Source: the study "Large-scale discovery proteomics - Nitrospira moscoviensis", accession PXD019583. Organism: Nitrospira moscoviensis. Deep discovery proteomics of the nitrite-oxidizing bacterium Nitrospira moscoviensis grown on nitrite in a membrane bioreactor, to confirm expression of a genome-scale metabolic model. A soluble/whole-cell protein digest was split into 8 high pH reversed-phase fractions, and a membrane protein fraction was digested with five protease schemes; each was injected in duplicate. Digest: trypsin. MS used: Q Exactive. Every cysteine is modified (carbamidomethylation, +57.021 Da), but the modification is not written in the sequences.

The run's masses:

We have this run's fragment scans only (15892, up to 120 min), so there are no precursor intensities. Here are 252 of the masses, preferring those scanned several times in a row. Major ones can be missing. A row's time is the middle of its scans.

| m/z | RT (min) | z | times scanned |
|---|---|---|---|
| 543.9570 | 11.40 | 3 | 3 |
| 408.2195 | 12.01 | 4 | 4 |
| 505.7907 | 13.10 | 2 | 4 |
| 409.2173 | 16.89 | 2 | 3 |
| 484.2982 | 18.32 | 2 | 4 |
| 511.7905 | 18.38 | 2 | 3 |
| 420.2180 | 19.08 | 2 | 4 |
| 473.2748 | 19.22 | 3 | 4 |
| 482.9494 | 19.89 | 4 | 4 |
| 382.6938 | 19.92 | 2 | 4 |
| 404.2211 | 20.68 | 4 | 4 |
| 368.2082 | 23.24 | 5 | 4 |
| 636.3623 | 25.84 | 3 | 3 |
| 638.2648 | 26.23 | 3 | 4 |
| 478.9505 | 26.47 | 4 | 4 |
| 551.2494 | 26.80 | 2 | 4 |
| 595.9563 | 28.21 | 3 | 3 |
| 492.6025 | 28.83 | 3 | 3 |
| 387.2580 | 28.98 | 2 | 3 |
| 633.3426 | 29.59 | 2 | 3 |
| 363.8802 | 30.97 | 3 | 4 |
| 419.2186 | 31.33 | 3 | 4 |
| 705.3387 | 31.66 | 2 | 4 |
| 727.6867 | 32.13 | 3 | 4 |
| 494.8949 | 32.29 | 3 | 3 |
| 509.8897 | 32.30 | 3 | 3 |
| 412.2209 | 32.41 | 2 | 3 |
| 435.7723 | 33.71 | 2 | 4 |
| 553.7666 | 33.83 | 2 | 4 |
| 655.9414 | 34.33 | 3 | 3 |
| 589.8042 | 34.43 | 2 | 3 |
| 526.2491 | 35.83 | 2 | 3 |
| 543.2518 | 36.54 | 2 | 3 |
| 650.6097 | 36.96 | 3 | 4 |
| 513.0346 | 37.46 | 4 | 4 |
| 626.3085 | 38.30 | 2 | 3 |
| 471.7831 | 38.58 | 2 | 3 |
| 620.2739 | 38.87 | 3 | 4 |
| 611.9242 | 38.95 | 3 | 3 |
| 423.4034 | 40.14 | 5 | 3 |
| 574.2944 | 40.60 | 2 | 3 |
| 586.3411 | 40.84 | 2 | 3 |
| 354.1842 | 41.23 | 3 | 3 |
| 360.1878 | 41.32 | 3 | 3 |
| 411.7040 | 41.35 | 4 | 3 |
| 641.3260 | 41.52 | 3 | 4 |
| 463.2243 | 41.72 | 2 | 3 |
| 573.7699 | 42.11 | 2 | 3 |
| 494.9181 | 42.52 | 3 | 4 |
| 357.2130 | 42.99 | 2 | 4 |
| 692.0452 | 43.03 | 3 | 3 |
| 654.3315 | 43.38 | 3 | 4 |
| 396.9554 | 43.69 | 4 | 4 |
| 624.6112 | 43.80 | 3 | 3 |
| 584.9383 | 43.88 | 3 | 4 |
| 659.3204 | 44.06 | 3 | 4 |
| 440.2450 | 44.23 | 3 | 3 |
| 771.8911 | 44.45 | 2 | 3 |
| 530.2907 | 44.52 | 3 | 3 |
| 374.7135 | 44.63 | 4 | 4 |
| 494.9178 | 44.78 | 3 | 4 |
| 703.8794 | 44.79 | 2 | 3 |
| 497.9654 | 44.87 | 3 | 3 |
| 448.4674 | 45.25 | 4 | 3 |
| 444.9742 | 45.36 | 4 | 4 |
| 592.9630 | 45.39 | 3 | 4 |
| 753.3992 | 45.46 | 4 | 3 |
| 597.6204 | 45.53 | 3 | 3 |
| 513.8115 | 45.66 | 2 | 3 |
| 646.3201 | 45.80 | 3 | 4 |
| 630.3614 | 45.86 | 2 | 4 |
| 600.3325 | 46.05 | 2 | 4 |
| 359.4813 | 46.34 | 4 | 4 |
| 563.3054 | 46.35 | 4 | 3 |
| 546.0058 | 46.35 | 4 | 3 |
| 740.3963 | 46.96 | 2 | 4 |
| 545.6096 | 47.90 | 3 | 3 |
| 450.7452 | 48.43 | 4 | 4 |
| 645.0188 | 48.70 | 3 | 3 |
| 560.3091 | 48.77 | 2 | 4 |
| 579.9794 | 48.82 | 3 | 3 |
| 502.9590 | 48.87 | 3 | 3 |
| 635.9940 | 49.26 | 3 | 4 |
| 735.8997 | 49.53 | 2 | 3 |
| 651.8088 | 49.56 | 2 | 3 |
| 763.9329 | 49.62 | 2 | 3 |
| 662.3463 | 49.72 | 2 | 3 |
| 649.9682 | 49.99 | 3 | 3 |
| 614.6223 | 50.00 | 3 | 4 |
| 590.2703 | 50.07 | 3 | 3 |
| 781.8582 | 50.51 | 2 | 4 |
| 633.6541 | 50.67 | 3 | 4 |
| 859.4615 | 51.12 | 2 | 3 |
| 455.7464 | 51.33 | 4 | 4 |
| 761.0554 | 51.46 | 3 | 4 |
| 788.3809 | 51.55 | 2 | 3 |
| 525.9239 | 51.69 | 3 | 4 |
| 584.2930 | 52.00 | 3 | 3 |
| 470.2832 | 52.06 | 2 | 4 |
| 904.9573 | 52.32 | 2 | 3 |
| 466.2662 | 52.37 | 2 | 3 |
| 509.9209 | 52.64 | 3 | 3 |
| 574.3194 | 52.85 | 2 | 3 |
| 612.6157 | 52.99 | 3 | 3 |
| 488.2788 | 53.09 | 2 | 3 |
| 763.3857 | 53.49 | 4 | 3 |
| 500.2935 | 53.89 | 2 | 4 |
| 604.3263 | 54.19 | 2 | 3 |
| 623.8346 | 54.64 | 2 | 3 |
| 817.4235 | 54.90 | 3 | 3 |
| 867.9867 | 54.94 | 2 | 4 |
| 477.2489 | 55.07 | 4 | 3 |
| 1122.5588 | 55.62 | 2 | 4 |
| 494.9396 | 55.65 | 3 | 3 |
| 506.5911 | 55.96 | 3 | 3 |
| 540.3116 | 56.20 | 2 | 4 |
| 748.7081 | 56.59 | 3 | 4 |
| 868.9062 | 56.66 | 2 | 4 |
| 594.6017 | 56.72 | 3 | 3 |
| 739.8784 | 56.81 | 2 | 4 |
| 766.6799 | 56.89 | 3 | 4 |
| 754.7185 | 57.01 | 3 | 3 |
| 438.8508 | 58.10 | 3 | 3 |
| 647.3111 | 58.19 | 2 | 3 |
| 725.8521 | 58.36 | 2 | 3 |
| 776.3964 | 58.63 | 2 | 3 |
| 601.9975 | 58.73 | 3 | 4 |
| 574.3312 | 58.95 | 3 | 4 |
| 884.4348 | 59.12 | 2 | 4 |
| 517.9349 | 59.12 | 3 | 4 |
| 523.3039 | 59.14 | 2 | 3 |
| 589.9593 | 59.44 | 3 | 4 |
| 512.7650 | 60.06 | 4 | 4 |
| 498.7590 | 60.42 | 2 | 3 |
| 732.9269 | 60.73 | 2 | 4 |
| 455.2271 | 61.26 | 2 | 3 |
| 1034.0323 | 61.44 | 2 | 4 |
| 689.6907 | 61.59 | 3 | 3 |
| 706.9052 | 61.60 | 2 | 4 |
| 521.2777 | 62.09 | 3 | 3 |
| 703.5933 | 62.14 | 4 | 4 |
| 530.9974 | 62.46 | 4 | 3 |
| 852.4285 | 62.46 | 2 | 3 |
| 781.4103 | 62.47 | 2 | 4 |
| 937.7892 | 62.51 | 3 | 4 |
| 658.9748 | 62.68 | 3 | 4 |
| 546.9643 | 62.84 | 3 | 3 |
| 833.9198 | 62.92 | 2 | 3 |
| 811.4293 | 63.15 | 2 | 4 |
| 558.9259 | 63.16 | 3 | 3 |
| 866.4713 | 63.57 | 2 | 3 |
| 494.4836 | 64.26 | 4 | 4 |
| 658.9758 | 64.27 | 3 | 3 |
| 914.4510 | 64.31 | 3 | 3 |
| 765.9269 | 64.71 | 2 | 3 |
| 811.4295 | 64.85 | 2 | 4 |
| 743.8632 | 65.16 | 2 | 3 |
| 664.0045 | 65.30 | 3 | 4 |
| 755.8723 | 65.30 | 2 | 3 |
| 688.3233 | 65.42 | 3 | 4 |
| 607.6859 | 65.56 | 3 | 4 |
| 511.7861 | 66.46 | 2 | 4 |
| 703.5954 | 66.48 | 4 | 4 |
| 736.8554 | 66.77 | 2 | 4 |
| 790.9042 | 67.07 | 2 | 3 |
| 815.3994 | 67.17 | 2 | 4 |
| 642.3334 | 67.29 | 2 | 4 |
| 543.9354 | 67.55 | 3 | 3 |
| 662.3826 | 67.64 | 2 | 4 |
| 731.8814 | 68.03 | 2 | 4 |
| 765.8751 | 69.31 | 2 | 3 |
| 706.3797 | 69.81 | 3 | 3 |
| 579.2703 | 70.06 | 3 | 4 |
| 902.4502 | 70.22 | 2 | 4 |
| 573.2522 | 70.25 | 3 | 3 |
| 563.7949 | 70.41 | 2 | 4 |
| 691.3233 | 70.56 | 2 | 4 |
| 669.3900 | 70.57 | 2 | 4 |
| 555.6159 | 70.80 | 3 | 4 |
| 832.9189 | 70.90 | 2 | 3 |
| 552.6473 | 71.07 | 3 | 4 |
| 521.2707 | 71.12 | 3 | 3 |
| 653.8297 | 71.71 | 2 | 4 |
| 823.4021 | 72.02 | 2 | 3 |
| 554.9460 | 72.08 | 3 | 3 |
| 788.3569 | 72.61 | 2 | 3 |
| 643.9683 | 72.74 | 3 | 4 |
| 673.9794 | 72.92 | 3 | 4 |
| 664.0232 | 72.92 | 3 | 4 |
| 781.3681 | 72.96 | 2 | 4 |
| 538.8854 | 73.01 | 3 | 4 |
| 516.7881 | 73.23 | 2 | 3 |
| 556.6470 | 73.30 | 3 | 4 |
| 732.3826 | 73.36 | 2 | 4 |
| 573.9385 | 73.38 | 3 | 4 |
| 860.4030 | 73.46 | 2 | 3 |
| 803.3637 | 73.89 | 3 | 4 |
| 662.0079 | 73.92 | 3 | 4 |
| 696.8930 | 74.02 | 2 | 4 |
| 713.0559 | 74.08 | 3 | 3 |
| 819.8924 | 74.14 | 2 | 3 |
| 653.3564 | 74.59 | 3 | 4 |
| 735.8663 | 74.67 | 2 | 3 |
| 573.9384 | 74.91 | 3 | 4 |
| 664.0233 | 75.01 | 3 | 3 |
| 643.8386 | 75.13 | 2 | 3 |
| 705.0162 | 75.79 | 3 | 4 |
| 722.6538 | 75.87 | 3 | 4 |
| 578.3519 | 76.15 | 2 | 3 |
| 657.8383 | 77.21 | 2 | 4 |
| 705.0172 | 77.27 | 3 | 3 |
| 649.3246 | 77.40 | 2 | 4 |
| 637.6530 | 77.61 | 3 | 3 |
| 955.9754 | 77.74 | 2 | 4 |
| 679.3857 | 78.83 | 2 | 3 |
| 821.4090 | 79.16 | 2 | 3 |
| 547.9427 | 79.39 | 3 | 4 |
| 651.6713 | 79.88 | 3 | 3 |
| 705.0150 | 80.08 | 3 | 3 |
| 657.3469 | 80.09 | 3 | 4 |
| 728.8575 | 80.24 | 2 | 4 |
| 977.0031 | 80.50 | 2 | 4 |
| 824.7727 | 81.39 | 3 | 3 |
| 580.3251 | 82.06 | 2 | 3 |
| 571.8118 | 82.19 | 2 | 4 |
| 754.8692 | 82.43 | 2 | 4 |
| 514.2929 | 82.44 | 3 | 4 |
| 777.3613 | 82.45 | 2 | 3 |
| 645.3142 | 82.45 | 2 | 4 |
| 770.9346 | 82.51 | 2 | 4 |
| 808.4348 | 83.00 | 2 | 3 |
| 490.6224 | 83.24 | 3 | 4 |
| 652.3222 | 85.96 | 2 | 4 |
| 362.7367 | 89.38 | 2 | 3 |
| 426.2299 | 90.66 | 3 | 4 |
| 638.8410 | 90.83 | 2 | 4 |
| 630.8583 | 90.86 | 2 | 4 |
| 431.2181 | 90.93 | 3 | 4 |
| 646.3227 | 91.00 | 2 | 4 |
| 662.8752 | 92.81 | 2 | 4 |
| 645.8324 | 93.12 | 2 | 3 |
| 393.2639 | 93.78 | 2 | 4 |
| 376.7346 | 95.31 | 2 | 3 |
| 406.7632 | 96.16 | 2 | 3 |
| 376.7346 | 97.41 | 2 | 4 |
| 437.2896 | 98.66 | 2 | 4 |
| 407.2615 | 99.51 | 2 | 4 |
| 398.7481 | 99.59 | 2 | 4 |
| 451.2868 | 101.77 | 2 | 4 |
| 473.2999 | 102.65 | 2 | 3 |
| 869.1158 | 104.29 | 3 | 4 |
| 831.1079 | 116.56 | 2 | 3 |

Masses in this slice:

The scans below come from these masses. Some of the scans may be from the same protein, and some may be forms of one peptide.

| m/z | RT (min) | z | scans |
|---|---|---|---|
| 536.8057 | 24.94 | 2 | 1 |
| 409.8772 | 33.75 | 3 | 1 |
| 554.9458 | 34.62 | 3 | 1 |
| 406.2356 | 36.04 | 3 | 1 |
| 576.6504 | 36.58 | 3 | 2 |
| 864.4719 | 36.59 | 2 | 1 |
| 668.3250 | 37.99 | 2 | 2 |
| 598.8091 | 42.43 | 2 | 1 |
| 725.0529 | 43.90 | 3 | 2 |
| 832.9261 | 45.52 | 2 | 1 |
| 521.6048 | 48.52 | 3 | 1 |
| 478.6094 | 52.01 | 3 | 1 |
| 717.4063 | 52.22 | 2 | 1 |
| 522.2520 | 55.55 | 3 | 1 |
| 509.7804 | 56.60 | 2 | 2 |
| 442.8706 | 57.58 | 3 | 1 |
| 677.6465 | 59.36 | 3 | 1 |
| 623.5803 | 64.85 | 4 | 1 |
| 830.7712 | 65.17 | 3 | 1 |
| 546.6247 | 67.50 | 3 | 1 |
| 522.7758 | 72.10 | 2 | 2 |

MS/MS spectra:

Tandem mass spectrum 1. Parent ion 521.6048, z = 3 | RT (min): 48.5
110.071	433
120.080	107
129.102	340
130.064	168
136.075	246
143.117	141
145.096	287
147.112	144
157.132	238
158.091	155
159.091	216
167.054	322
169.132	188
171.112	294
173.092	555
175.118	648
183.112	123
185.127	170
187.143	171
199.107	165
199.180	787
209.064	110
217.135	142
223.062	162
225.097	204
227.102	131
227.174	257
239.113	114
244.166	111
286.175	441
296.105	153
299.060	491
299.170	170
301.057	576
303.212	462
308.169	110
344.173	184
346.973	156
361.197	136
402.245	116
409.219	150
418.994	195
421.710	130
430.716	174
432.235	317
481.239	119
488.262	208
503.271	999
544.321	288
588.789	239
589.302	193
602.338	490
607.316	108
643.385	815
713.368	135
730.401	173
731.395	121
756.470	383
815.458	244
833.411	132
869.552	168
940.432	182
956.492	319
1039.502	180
Hits:
1) TPGIHTPEQVAAWR, probability 0.99
Protein: N-ethylmaleimide reductase (nemA, A0A0K2G676)
Labelled peaks: y1 = 175.118; y2 = 361.197; y3 = 432.235; y4 = 503.271; y5 = 602.338; y6 = 730.401; y8 = 956.492; b2 = 199.107; b6 = 607.316; b8 = 833.411; b9^2 = 481.239; y1-17 = 158.091; y2-17 = 344.173; y6-17 = 713.368; y7-17^2 = 421.710; b5-18 = 488.262; b6-18 = 589.302; a2 = 171.112; int. QVA = 299.170; int. GIH = 308.169; int. GIHT = 409.219; imm(H) = 110.071; imm(W) = 159.091

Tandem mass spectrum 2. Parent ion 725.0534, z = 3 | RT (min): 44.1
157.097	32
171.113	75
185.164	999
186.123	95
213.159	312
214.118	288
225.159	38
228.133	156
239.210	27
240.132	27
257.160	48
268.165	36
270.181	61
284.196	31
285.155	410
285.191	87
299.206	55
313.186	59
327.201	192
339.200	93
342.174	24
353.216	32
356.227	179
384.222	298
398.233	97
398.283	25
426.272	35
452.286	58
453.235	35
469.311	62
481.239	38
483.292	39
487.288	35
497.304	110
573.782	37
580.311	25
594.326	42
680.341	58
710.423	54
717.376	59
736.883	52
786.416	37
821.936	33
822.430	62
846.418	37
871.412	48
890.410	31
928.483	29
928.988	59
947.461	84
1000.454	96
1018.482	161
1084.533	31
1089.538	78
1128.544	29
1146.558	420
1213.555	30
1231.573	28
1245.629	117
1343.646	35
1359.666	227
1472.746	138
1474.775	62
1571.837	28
Hits: no reliable match

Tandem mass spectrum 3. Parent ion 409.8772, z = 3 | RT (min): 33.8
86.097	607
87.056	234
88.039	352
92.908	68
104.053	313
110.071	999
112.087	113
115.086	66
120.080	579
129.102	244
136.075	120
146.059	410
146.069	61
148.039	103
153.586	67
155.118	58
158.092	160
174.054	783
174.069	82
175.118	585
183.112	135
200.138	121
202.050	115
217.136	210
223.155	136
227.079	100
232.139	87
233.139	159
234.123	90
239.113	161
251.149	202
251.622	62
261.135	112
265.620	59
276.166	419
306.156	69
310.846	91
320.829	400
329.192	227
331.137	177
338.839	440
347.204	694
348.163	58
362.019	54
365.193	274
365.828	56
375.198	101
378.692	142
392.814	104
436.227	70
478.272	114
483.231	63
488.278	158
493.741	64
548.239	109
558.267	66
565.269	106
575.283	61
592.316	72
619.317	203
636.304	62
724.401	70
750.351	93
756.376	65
Hits:
1) NLHINAW[Dioxidation]ATR, probability 0.90
Protein: Alginate export domain-containing protein (NITMOv2_4425, A0A0K2GIM6)
Labelled peaks: y1 = 175.118; y2 = 276.166; y3 = 347.204; y4 = 565.269; y5 = 636.304; y6 = 750.351; b3 = 365.193; b4 = 478.272; b5 = 592.316; y1-17 = 158.092; y3-18 = 329.192; y4-17 = 548.239; b3-17 = 348.163; b5-17 = 575.283; a1 = 87.056; a2 = 200.138; int. LH-28 = 223.155; int. LH = 251.149; int. HINA = 436.227; imm(L/I) = 86.097; imm(H) = 110.071; imm(R-17) = 112.087

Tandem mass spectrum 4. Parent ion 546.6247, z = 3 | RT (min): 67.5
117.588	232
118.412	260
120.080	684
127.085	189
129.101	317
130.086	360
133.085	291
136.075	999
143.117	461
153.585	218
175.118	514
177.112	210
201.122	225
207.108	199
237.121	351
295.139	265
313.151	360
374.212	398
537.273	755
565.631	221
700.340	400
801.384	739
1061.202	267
Hits:
1) AGLPSQLAVTYYAQR, probability 0.90
Protein: N-ethylmaleimide reductase (nemA, A0A0K2G676)
Labelled peaks: y1 = 175.118; y3 = 374.212; y4 = 537.273; y5 = 700.340; y6 = 801.384; int. VT = 201.122; int. PSQ-18 = 295.139; int. PSQ = 313.151; imm(Y) = 136.075

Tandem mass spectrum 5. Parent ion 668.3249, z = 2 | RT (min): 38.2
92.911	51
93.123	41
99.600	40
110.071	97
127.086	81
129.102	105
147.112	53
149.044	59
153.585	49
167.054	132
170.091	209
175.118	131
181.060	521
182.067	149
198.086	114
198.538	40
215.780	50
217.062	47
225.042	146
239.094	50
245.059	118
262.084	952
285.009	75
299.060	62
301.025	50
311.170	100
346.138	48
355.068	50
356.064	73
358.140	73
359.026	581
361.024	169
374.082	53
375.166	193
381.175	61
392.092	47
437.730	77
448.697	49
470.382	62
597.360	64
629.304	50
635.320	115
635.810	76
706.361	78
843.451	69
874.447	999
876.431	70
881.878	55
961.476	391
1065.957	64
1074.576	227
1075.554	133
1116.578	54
Hits:
1) NM[Oxidation]LSPAANFQAR, probability 0.99
Protein: Alginate export domain-containing protein (NITMOv2_4425, A0A0K2GIM6)
Labelled peaks: y1 = 175.118; y5 = 635.320; y6 = 706.361; y8 = 874.447; y8^2 = 437.730; y9 = 961.476; y10 = 1074.576; b2 = 262.084; b3 = 375.166; b2-64 = 198.086; b2-17 = 245.059; b3-64 = 311.170; b3-17 = 358.140; int. PAANFQ = 629.304

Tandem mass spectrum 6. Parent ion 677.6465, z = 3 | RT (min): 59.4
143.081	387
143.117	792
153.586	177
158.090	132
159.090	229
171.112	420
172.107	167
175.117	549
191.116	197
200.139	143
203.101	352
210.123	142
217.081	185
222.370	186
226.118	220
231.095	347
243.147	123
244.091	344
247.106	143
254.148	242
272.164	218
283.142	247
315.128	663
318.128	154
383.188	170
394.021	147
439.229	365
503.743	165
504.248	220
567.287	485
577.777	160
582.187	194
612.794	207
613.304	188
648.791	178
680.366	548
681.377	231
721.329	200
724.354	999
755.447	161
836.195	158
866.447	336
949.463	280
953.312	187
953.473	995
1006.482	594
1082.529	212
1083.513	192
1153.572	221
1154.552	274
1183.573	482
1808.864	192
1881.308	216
Hits:
1) AAGDIYTDAFGPQPHSMPR, probability 0.90
Protein: N-ethylmaleimide reductase (nemA, A0A0K2G676)
Labelled peaks: y1 = 175.117; y6 = 724.354; y8 = 949.463; y9 = 1006.482; y9^2 = 503.743; y10 = 1153.572; y11^2 = 612.794; b2 = 143.081; b4 = 315.128; y1-17 = 158.090; a3 = 172.107; int. AGD = 244.091
Probable co-eluting peptide: AVTESWLQTYR, charge 2, m/z 677.34; its peaks: b2 = 171.112; y3 = 439.229; y4 = 567.287; y5 = 680.366; y6 = 866.447; y7 = 953.473; y9 = 1183.573

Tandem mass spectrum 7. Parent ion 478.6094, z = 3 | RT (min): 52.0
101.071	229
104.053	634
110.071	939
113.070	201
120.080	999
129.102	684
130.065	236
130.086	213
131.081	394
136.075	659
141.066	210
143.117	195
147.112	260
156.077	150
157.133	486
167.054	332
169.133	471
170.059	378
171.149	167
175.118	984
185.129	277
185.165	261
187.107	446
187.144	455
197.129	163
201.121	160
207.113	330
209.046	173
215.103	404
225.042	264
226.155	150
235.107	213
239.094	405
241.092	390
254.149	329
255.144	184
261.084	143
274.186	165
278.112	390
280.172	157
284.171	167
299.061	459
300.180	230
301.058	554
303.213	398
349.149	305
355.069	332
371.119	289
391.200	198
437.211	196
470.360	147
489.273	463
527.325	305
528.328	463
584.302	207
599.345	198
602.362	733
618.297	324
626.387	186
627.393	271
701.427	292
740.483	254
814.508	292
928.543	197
Hits:
1) GTLAYNLVLGEKR, probability 0.90
Protein: Peptidoglycan-associated lipoprotein (pal, A0A0K2GHI1)
Labelled peaks: y1 = 175.118; y2 = 303.213; y4 = 489.273; y5 = 602.362; y6 = 701.427; y7 = 814.508; y8 = 928.543; b2-18 = 141.066; b3-18 = 254.149; a2 = 131.081; int. AYN = 349.149; imm(Y) = 136.075

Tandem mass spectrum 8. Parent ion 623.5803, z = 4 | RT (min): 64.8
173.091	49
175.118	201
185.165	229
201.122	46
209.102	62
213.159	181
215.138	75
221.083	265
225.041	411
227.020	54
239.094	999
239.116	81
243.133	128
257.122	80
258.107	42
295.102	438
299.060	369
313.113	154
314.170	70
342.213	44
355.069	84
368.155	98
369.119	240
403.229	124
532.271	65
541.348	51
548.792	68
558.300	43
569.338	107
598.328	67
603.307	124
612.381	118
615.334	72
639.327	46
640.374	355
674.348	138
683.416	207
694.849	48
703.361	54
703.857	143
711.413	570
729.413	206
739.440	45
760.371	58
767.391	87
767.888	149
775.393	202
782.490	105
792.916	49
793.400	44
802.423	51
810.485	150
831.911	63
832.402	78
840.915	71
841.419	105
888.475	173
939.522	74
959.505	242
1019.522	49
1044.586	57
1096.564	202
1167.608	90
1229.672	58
Hits:
1) IRDALAAVEQQQAHALTAAEVER selected as M+1, probability 0.99
Protein: Chromosome partition protein Smc (smc, A0A0K2G869)
Labelled peaks: y1 = 175.118; y3 = 403.229; y4 = 532.271; y5 = 603.307; y6 = 674.348; y7 = 775.393; y8 = 888.475; y9 = 959.505; y10 = 1096.564; y10^2 = 548.792; y11 = 1167.608; y15^2 = 840.915; b5 = 569.338; b6 = 640.374; b7 = 711.413; b8 = 810.485; b9 = 939.522; b11^2 = 598.328; y12-18^2 = 639.327; y13-18^2 = 703.361; y13-17^2 = 703.857; y14-18^2 = 767.391; y14-17^2 = 767.888; y15-18^2 = 831.911; y15-17^2 = 832.402; b15-18^2 = 792.916; b15-17^2 = 793.400; a5 = 541.348; a6 = 612.381; a7 = 683.416; a8 = 782.490; int. TA = 173.091; int. AH = 209.102; int. LT = 215.138; int. QQ = 257.122; int. EQ = 258.107; y15^2 isotope = 841.419

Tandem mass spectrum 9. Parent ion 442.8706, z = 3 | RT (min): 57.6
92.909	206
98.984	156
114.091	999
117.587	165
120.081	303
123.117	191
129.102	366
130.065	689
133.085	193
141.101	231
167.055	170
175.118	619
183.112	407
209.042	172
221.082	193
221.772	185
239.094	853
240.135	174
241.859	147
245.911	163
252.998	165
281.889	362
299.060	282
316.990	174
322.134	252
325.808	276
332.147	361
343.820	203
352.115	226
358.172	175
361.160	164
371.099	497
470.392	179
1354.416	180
Hits: no peptide assigned

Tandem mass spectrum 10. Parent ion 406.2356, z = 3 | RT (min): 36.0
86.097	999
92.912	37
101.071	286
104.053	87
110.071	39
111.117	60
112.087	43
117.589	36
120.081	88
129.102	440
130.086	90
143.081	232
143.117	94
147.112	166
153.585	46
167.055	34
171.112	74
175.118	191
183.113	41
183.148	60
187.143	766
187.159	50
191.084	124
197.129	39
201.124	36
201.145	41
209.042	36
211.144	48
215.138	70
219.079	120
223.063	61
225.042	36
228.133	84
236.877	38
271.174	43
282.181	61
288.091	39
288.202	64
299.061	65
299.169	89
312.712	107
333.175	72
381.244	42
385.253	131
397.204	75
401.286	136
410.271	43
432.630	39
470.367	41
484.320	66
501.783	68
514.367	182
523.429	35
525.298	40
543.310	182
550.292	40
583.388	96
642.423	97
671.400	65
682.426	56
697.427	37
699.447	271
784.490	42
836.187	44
Hits:
1) TLSMIKPIADK, probability 0.99
Protein: histidine kinase (NITMOv2_0714, A0A0K2G890)
Labelled peaks: y1 = 147.112; y3 = 333.175; y5 = 543.310; y6 = 671.400; y7 = 784.490; y9^2 = 501.783; b2 = 215.138; y1-18 = 129.102; y1-17 = 130.086; y5-18 = 525.298; b2-18 = 197.129; a2 = 187.143; int. PIA = 282.181; int. PIAD = 397.204; int. KPIA = 410.271; imm(L/I) = 86.097; imm(M) = 104.053
Probable co-eluting peptide: LNVVPIR, charge 2, m/z 405.76; its peaks: y1 = 175.118; b2 = 228.133; y2 = 288.202; y3 = 385.253; y4 = 484.320; y5 = 583.388; y6 = 697.427

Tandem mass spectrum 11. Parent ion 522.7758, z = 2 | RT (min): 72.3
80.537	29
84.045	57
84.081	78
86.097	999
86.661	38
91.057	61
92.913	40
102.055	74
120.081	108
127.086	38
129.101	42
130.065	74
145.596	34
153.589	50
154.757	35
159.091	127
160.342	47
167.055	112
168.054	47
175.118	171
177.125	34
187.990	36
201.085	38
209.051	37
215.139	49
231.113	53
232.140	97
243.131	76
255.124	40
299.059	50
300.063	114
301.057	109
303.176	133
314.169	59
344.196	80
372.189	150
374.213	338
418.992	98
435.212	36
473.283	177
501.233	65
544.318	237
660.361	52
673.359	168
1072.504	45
Hits:
1) [Gln->pyro-Glu]-QFIEAVAAGR, probability 0.99
Protein: Putative Peptidase S49, signal peptide peptidase SppA (NITMOv2_0360, A0A0K2G741)
Labelled peaks: y1 = 175.118; y2 = 232.140; y3 = 303.176; y4 = 374.213; y5 = 473.283; y6 = 544.318; y7 = 673.359; b3 = 372.189; b4 = 501.233; a1 = 84.045; a2 = 231.113; a3 = 344.196; int. EA = 201.085; int. IE-28 = 215.139; int. IE = 243.131; int. IEA = 314.169; imm(L/I) = 86.097; imm(E) = 102.055; imm(F) = 120.081

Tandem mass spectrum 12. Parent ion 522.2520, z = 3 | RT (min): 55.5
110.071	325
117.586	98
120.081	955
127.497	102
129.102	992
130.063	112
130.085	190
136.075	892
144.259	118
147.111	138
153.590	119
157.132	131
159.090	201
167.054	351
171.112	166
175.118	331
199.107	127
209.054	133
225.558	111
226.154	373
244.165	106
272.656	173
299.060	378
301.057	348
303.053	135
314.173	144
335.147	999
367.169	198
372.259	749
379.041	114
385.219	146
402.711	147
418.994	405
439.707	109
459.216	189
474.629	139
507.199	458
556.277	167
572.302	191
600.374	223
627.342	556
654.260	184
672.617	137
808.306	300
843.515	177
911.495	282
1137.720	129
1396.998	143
Hits:
1) LDRLELGNFGDCR, probability 0.99
Protein: Addiction module killer protein (NITMOv2_0924, A0A0K2G8S4)
Labelled peaks: y1 = 175.118; y2 = 335.147; y4 = 507.199; y5 = 654.260; b3 = 385.219; b5 = 627.342; b5^2 = 314.173; b8 = 911.495; y7-17 = 808.306; imm(F) = 120.081

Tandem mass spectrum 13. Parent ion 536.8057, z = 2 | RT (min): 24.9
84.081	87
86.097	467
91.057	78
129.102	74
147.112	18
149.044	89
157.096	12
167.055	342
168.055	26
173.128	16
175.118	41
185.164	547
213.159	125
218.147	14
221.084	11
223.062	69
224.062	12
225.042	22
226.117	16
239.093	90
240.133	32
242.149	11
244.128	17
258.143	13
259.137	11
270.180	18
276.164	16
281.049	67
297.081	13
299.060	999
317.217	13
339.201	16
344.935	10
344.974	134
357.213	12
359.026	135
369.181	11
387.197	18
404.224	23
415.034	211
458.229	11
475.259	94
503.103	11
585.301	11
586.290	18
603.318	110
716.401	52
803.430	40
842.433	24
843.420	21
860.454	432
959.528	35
Hits:
1) LVGSLQAQTR, probability 0.99
Protein: Chromosome partition protein Smc (smc, A0A0K2G869)
Labelled peaks: y1 = 175.118; y2 = 276.164; y3 = 404.224; y4 = 475.259; y5 = 603.318; y6 = 716.401; y7 = 803.430; y8 = 860.454; y9 = 959.528; b2 = 213.159; b3 = 270.180; b4 = 357.213; y2-17 = 259.137; y3-17 = 387.197; y4-17 = 458.229; y5-18 = 585.301; y5-17 = 586.290; y8-17 = 843.420; b4-18 = 339.201; a2 = 185.164; int. VG-28 = 129.102; int. VG = 157.096; int. VGS-18 = 226.117; int. GSL-18 = 240.133; int. LQ = 242.149; int. VGS = 244.128; int. GSL = 258.143; imm(L/I) = 86.097

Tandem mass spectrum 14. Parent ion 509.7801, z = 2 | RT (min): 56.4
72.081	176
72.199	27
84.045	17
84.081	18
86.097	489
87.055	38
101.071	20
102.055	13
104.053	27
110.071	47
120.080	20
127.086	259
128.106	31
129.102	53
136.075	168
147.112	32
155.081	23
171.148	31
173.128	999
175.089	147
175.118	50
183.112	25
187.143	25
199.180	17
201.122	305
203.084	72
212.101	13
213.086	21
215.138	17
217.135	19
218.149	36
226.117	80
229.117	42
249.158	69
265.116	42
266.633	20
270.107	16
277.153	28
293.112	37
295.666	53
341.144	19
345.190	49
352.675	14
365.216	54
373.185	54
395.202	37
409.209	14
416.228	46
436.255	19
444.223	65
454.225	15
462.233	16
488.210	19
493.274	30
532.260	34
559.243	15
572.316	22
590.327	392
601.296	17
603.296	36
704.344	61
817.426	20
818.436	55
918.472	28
Hits:
1) SILDPGAFAK, probability 0.99
Protein: dTDP-glucose 4,6-dehydratase (rmlB, A0A0K2GGY4)
Labelled peaks: y1 = 147.112; y2 = 218.149; y3 = 365.216; y4 = 436.255; y5 = 493.274; y6 = 590.327; y6^2 = 295.666; y8 = 818.436; b2 = 201.122; y1-18 = 129.102; b2-18 = 183.112; a2 = 173.128; int. PG-28 = 127.086; int. PG = 155.081; int. DP = 213.086; int. PGA = 226.117; int. LD = 229.117; int. DPG = 270.107; int. DPGA = 341.144; int. PGAF = 373.185; int. PGAFA = 444.223; imm(K-17) = 84.081; imm(L/I) = 86.097; imm(F) = 120.080
Probable co-eluting peptide: AMLYETLTAHGYR, charge 3, m/z 509.25; its peaks: y1 = 175.118; b2 = 203.084; y3 = 395.202; y4 = 532.260; y5 = 603.296; y6 = 704.344; y7 = 817.426; y8 = 918.472

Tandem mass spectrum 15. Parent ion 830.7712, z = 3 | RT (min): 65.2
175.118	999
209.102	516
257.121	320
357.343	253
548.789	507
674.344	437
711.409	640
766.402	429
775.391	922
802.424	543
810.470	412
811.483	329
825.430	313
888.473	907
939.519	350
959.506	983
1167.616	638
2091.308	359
Hits:
1) IRDALAAVEQQQAHALTAAEVER, probability 0.90
Protein: Chromosome partition protein Smc (smc, A0A0K2G869)
Labelled peaks: y1 = 175.118; y6 = 674.344; y7 = 775.391; y8 = 888.473; y9 = 959.506; y10^2 = 548.789; y11 = 1167.616; b7 = 711.409; b8 = 810.470; b9 = 939.519; b14^2 = 766.402; int. AH = 209.102; int. QQ = 257.121

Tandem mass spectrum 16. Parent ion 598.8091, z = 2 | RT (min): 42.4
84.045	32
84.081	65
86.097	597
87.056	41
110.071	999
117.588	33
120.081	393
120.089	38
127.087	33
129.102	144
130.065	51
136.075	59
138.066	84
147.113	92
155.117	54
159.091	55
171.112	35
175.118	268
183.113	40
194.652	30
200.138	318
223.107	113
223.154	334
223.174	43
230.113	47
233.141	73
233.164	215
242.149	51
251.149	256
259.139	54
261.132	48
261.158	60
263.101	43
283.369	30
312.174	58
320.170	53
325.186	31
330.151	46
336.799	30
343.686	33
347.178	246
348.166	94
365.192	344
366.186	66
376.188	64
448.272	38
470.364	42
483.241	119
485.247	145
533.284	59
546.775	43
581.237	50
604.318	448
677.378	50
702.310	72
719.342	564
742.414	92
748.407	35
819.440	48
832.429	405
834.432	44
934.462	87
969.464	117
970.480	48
Against scan 3, this peptide measures about 31.01 Da lighter. Shared peaks include that scan's b3 and y1. Moved by the same mass: scan 3's y6 to 719.342.
Hits:
1) NLHIN[Deamidated]AWATR, probability 0.99
Protein: Alginate export domain-containing protein (NITMOv2_4425, A0A0K2GIM6)
Labelled peaks: y1 = 175.118; y4 = 533.284; y5 = 604.318; y6 = 719.342; y7 = 832.429; y8^2 = 485.247; b3 = 365.192; y2-17 = 259.139; b3-18 = 347.178; b3-17 = 348.166; a1 = 87.056; a2 = 200.138; int. LH-28 = 223.154; int. LH = 251.149; imm(L/I) = 86.097; imm(H) = 110.071; imm(W) = 159.091

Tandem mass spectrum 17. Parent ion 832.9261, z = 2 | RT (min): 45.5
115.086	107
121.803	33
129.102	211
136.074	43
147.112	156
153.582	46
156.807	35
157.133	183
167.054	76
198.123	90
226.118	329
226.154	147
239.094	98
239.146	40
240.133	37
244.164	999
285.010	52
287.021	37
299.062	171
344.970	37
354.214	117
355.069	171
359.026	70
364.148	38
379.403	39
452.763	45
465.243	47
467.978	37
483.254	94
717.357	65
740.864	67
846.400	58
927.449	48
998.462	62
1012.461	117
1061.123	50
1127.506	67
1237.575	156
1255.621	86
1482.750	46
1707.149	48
Hits:
1) AIPQKEAYELYDPK, probability 0.90
Protein: Alginate export domain-containing protein (NITMOv2_4425, A0A0K2GIM6)
Labelled peaks: y1 = 147.112; y2 = 244.164; y7 = 927.449; y8 = 998.462; y9 = 1127.506; y10 = 1255.621; y12^2 = 740.864; y1-18 = 129.102; y2-18 = 226.154; a2 = 157.133; int. PQK = 354.214; int. EAY = 364.148; int. PQKE = 483.254; int. PQKEAY = 717.357; imm(Y) = 136.074

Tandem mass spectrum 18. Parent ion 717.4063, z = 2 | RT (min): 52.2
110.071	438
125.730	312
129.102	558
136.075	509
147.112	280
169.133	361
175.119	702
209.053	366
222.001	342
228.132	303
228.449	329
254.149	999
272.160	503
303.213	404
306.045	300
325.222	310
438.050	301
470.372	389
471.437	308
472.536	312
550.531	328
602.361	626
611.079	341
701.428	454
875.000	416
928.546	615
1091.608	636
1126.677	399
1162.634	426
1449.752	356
Same neutral mass as scan 7, in a different charge state and at about the same time. Recurring here: that scan's y1, y2, y5 and y6.
Hits:
1) GTLAYNLVLGEKR, probability 0.99
Protein: Peptidoglycan-associated lipoprotein (pal, A0A0K2GHI1)
Labelled peaks: y1 = 175.119; y2 = 303.213; y5 = 602.361; y6 = 701.428; b3 = 272.160; b3-18 = 254.149; int. NL = 228.132; imm(Y) = 136.075

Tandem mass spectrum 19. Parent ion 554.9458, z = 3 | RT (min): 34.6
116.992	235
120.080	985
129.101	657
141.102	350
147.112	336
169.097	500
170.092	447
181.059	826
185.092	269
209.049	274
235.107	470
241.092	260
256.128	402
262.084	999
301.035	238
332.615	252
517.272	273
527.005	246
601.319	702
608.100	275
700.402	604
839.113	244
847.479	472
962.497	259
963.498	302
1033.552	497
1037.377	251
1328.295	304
Relative to scan 5, this peptide measures about 327.18 Da heavier. Recurring here: scan 5's b2. Moved by the same mass, divided by the ion's charge: that scan's y5 to 962.497 (y8 here), y6 to 1033.552 (y9 here), y8^2 to 601.319 (y11^2 here).
Hits:
1) NM[Oxidation]LSPAAN[Deamidated]FQARPTK, probability 0.99
Protein: Alginate export domain-containing protein (NITMOv2_4425, A0A0K2GIM6)
Labelled peaks: y1 = 147.112; y6 = 700.402; y7 = 847.479; y8 = 962.497; y9 = 1033.552; y9^2 = 517.272; y11^2 = 601.319; b2 = 262.084; y1-18 = 129.101; int. PA-28 = 141.102; int. PA = 169.097; int. SP = 185.092; int. SPA = 256.128; imm(F) = 120.080; y8 isotope = 963.498

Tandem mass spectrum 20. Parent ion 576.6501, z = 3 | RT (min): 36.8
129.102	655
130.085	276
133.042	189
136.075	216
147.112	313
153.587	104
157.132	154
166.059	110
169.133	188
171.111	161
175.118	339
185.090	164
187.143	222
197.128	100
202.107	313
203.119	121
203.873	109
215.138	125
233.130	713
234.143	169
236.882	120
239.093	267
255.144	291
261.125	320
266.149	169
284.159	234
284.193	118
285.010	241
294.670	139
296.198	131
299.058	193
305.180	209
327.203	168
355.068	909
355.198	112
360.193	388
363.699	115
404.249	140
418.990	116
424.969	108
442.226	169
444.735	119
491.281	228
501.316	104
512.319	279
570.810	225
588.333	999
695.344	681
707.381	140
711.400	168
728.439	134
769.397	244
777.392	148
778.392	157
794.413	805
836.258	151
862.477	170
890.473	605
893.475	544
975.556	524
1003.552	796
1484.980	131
Hits:
1) AIYRGESLIHPSVASK, probability 0.99
Protein: Transcriptional regulatory protein LiaR (liaR, A0A0K2G7I0)
Labelled peaks: y1 = 147.112; y2 = 234.143; y3 = 305.180; y4 = 404.249; y5 = 491.281; y6 = 588.333; y6^2 = 294.670; b7 = 777.392; b8 = 890.473; b9 = 1003.552; b10^2 = 570.810; y1-18 = 129.102; y1-17 = 130.085; y7-18 = 707.381; a2 = 157.132; a8 = 862.477; a9 = 975.556; int. PSV-18 = 266.149; int. PSV = 284.159; int. PSVA = 355.198; int. PSVAS = 442.226; imm(Y) = 136.075
Probable co-eluting peptide: M[Oxidation]IVVGASAYAR, charge 2, m/z 577.30; its peaks: y1 = 175.118; b2 = 261.125; b3 = 360.193; y7 = 695.344; y8 = 794.413; y9 = 893.475

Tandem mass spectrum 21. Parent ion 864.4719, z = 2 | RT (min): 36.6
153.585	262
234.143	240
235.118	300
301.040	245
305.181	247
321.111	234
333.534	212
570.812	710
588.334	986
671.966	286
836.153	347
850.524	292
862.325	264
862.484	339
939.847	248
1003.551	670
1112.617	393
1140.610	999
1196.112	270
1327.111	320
The same neutral mass as scan 20, at another charge and at about the same time. Recurring here: scan 20's b9, b10^2, y2, y3 and y6.
Hits:
1) AIYRGESLIHPSVASK, probability 0.90
Protein: Transcriptional regulatory protein LiaR (liaR, A0A0K2G7I0)
Labelled peaks: y2 = 234.143; y3 = 305.181; y6 = 588.334; b9 = 1003.551; b10 = 1140.610; b10^2 = 570.812; a10 = 1112.617; int. HP = 235.118

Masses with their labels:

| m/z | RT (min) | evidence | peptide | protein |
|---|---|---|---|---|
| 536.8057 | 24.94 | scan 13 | LVGSLQAQTR | smc |
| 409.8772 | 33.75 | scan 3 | NLHINAW[Dioxidation]ATR | Alginate export domain-containing protein (A0A0K2GIM6) |
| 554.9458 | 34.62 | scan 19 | NM[Oxidation]LSPAAN[Deamidated]FQARPTK | Alginate export domain-containing protein (A0A0K2GIM6) |
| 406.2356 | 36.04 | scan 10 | TLSMIKPIADK | histidine kinase (A0A0K2G890) |
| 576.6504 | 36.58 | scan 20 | AIYRGESLIHPSVASK | liaR |
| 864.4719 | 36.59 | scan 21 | AIYRGESLIHPSVASK | liaR |
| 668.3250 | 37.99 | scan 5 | NM[Oxidation]LSPAANFQAR | Alginate export domain-containing protein (A0A0K2GIM6) |
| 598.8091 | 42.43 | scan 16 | NLHIN[Deamidated]AWATR | Alginate export domain-containing protein (A0A0K2GIM6) |
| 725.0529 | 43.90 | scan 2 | unassigned | - |
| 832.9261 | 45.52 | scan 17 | AIPQKEAYELYDPK | Alginate export domain-containing protein (A0A0K2GIM6) |
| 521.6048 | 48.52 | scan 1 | TPGIHTPEQVAAWR | nemA |
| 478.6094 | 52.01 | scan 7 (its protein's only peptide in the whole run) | GTLAYNLVLGEKR | pal (rests on one peptide) |
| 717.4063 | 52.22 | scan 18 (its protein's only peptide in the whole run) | GTLAYNLVLGEKR | pal (rests on one peptide) |
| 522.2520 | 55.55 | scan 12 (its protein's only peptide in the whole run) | LDRLELGNFGDCR | Addiction module killer protein (A0A0K2G8S4) (rests on one peptide) |
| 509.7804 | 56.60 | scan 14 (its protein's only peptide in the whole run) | SILDPGAFAK | rmlB (rests on one peptide) |
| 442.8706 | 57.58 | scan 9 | unassigned | - |
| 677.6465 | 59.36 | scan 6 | AAGDIYTDAFGPQPHSMPR | nemA |
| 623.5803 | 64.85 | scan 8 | IRDALAAVEQQQAHALTAAEVER selected as M+1 | smc |
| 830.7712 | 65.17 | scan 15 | IRDALAAVEQQQAHALTAAEVER | smc |
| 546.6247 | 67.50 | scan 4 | AGLPSQLAVTYYAQR | nemA |
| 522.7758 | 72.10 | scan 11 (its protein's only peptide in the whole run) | [Gln->pyro-Glu]-QFIEAVAAGR | Putative Peptidase S49, signal peptide peptidase SppA (A0A0K2G741) (rests on one peptide) |

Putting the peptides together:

- Scans 1, 4 and 6: 3 peptides of N-ethylmaleimide reductase (nemA, A0A0K2G676). These scans cover residues 34-48, 71-84 and 127-145 of its 363 residues.
- Scans 3, 5, 16, 17 and 19: 4 peptides of Alginate export domain-containing protein (NITMOv2_4425, A0A0K2GIM6). These scans cover residues 54-67, 385-394 and 461-475 of its 568 residues.
- Scans 8, 13 and 15: 2 peptides of Chromosome partition protein Smc (smc, A0A0K2G869). These scans cover residues 297-319 and 461-470 of its 1228 residues.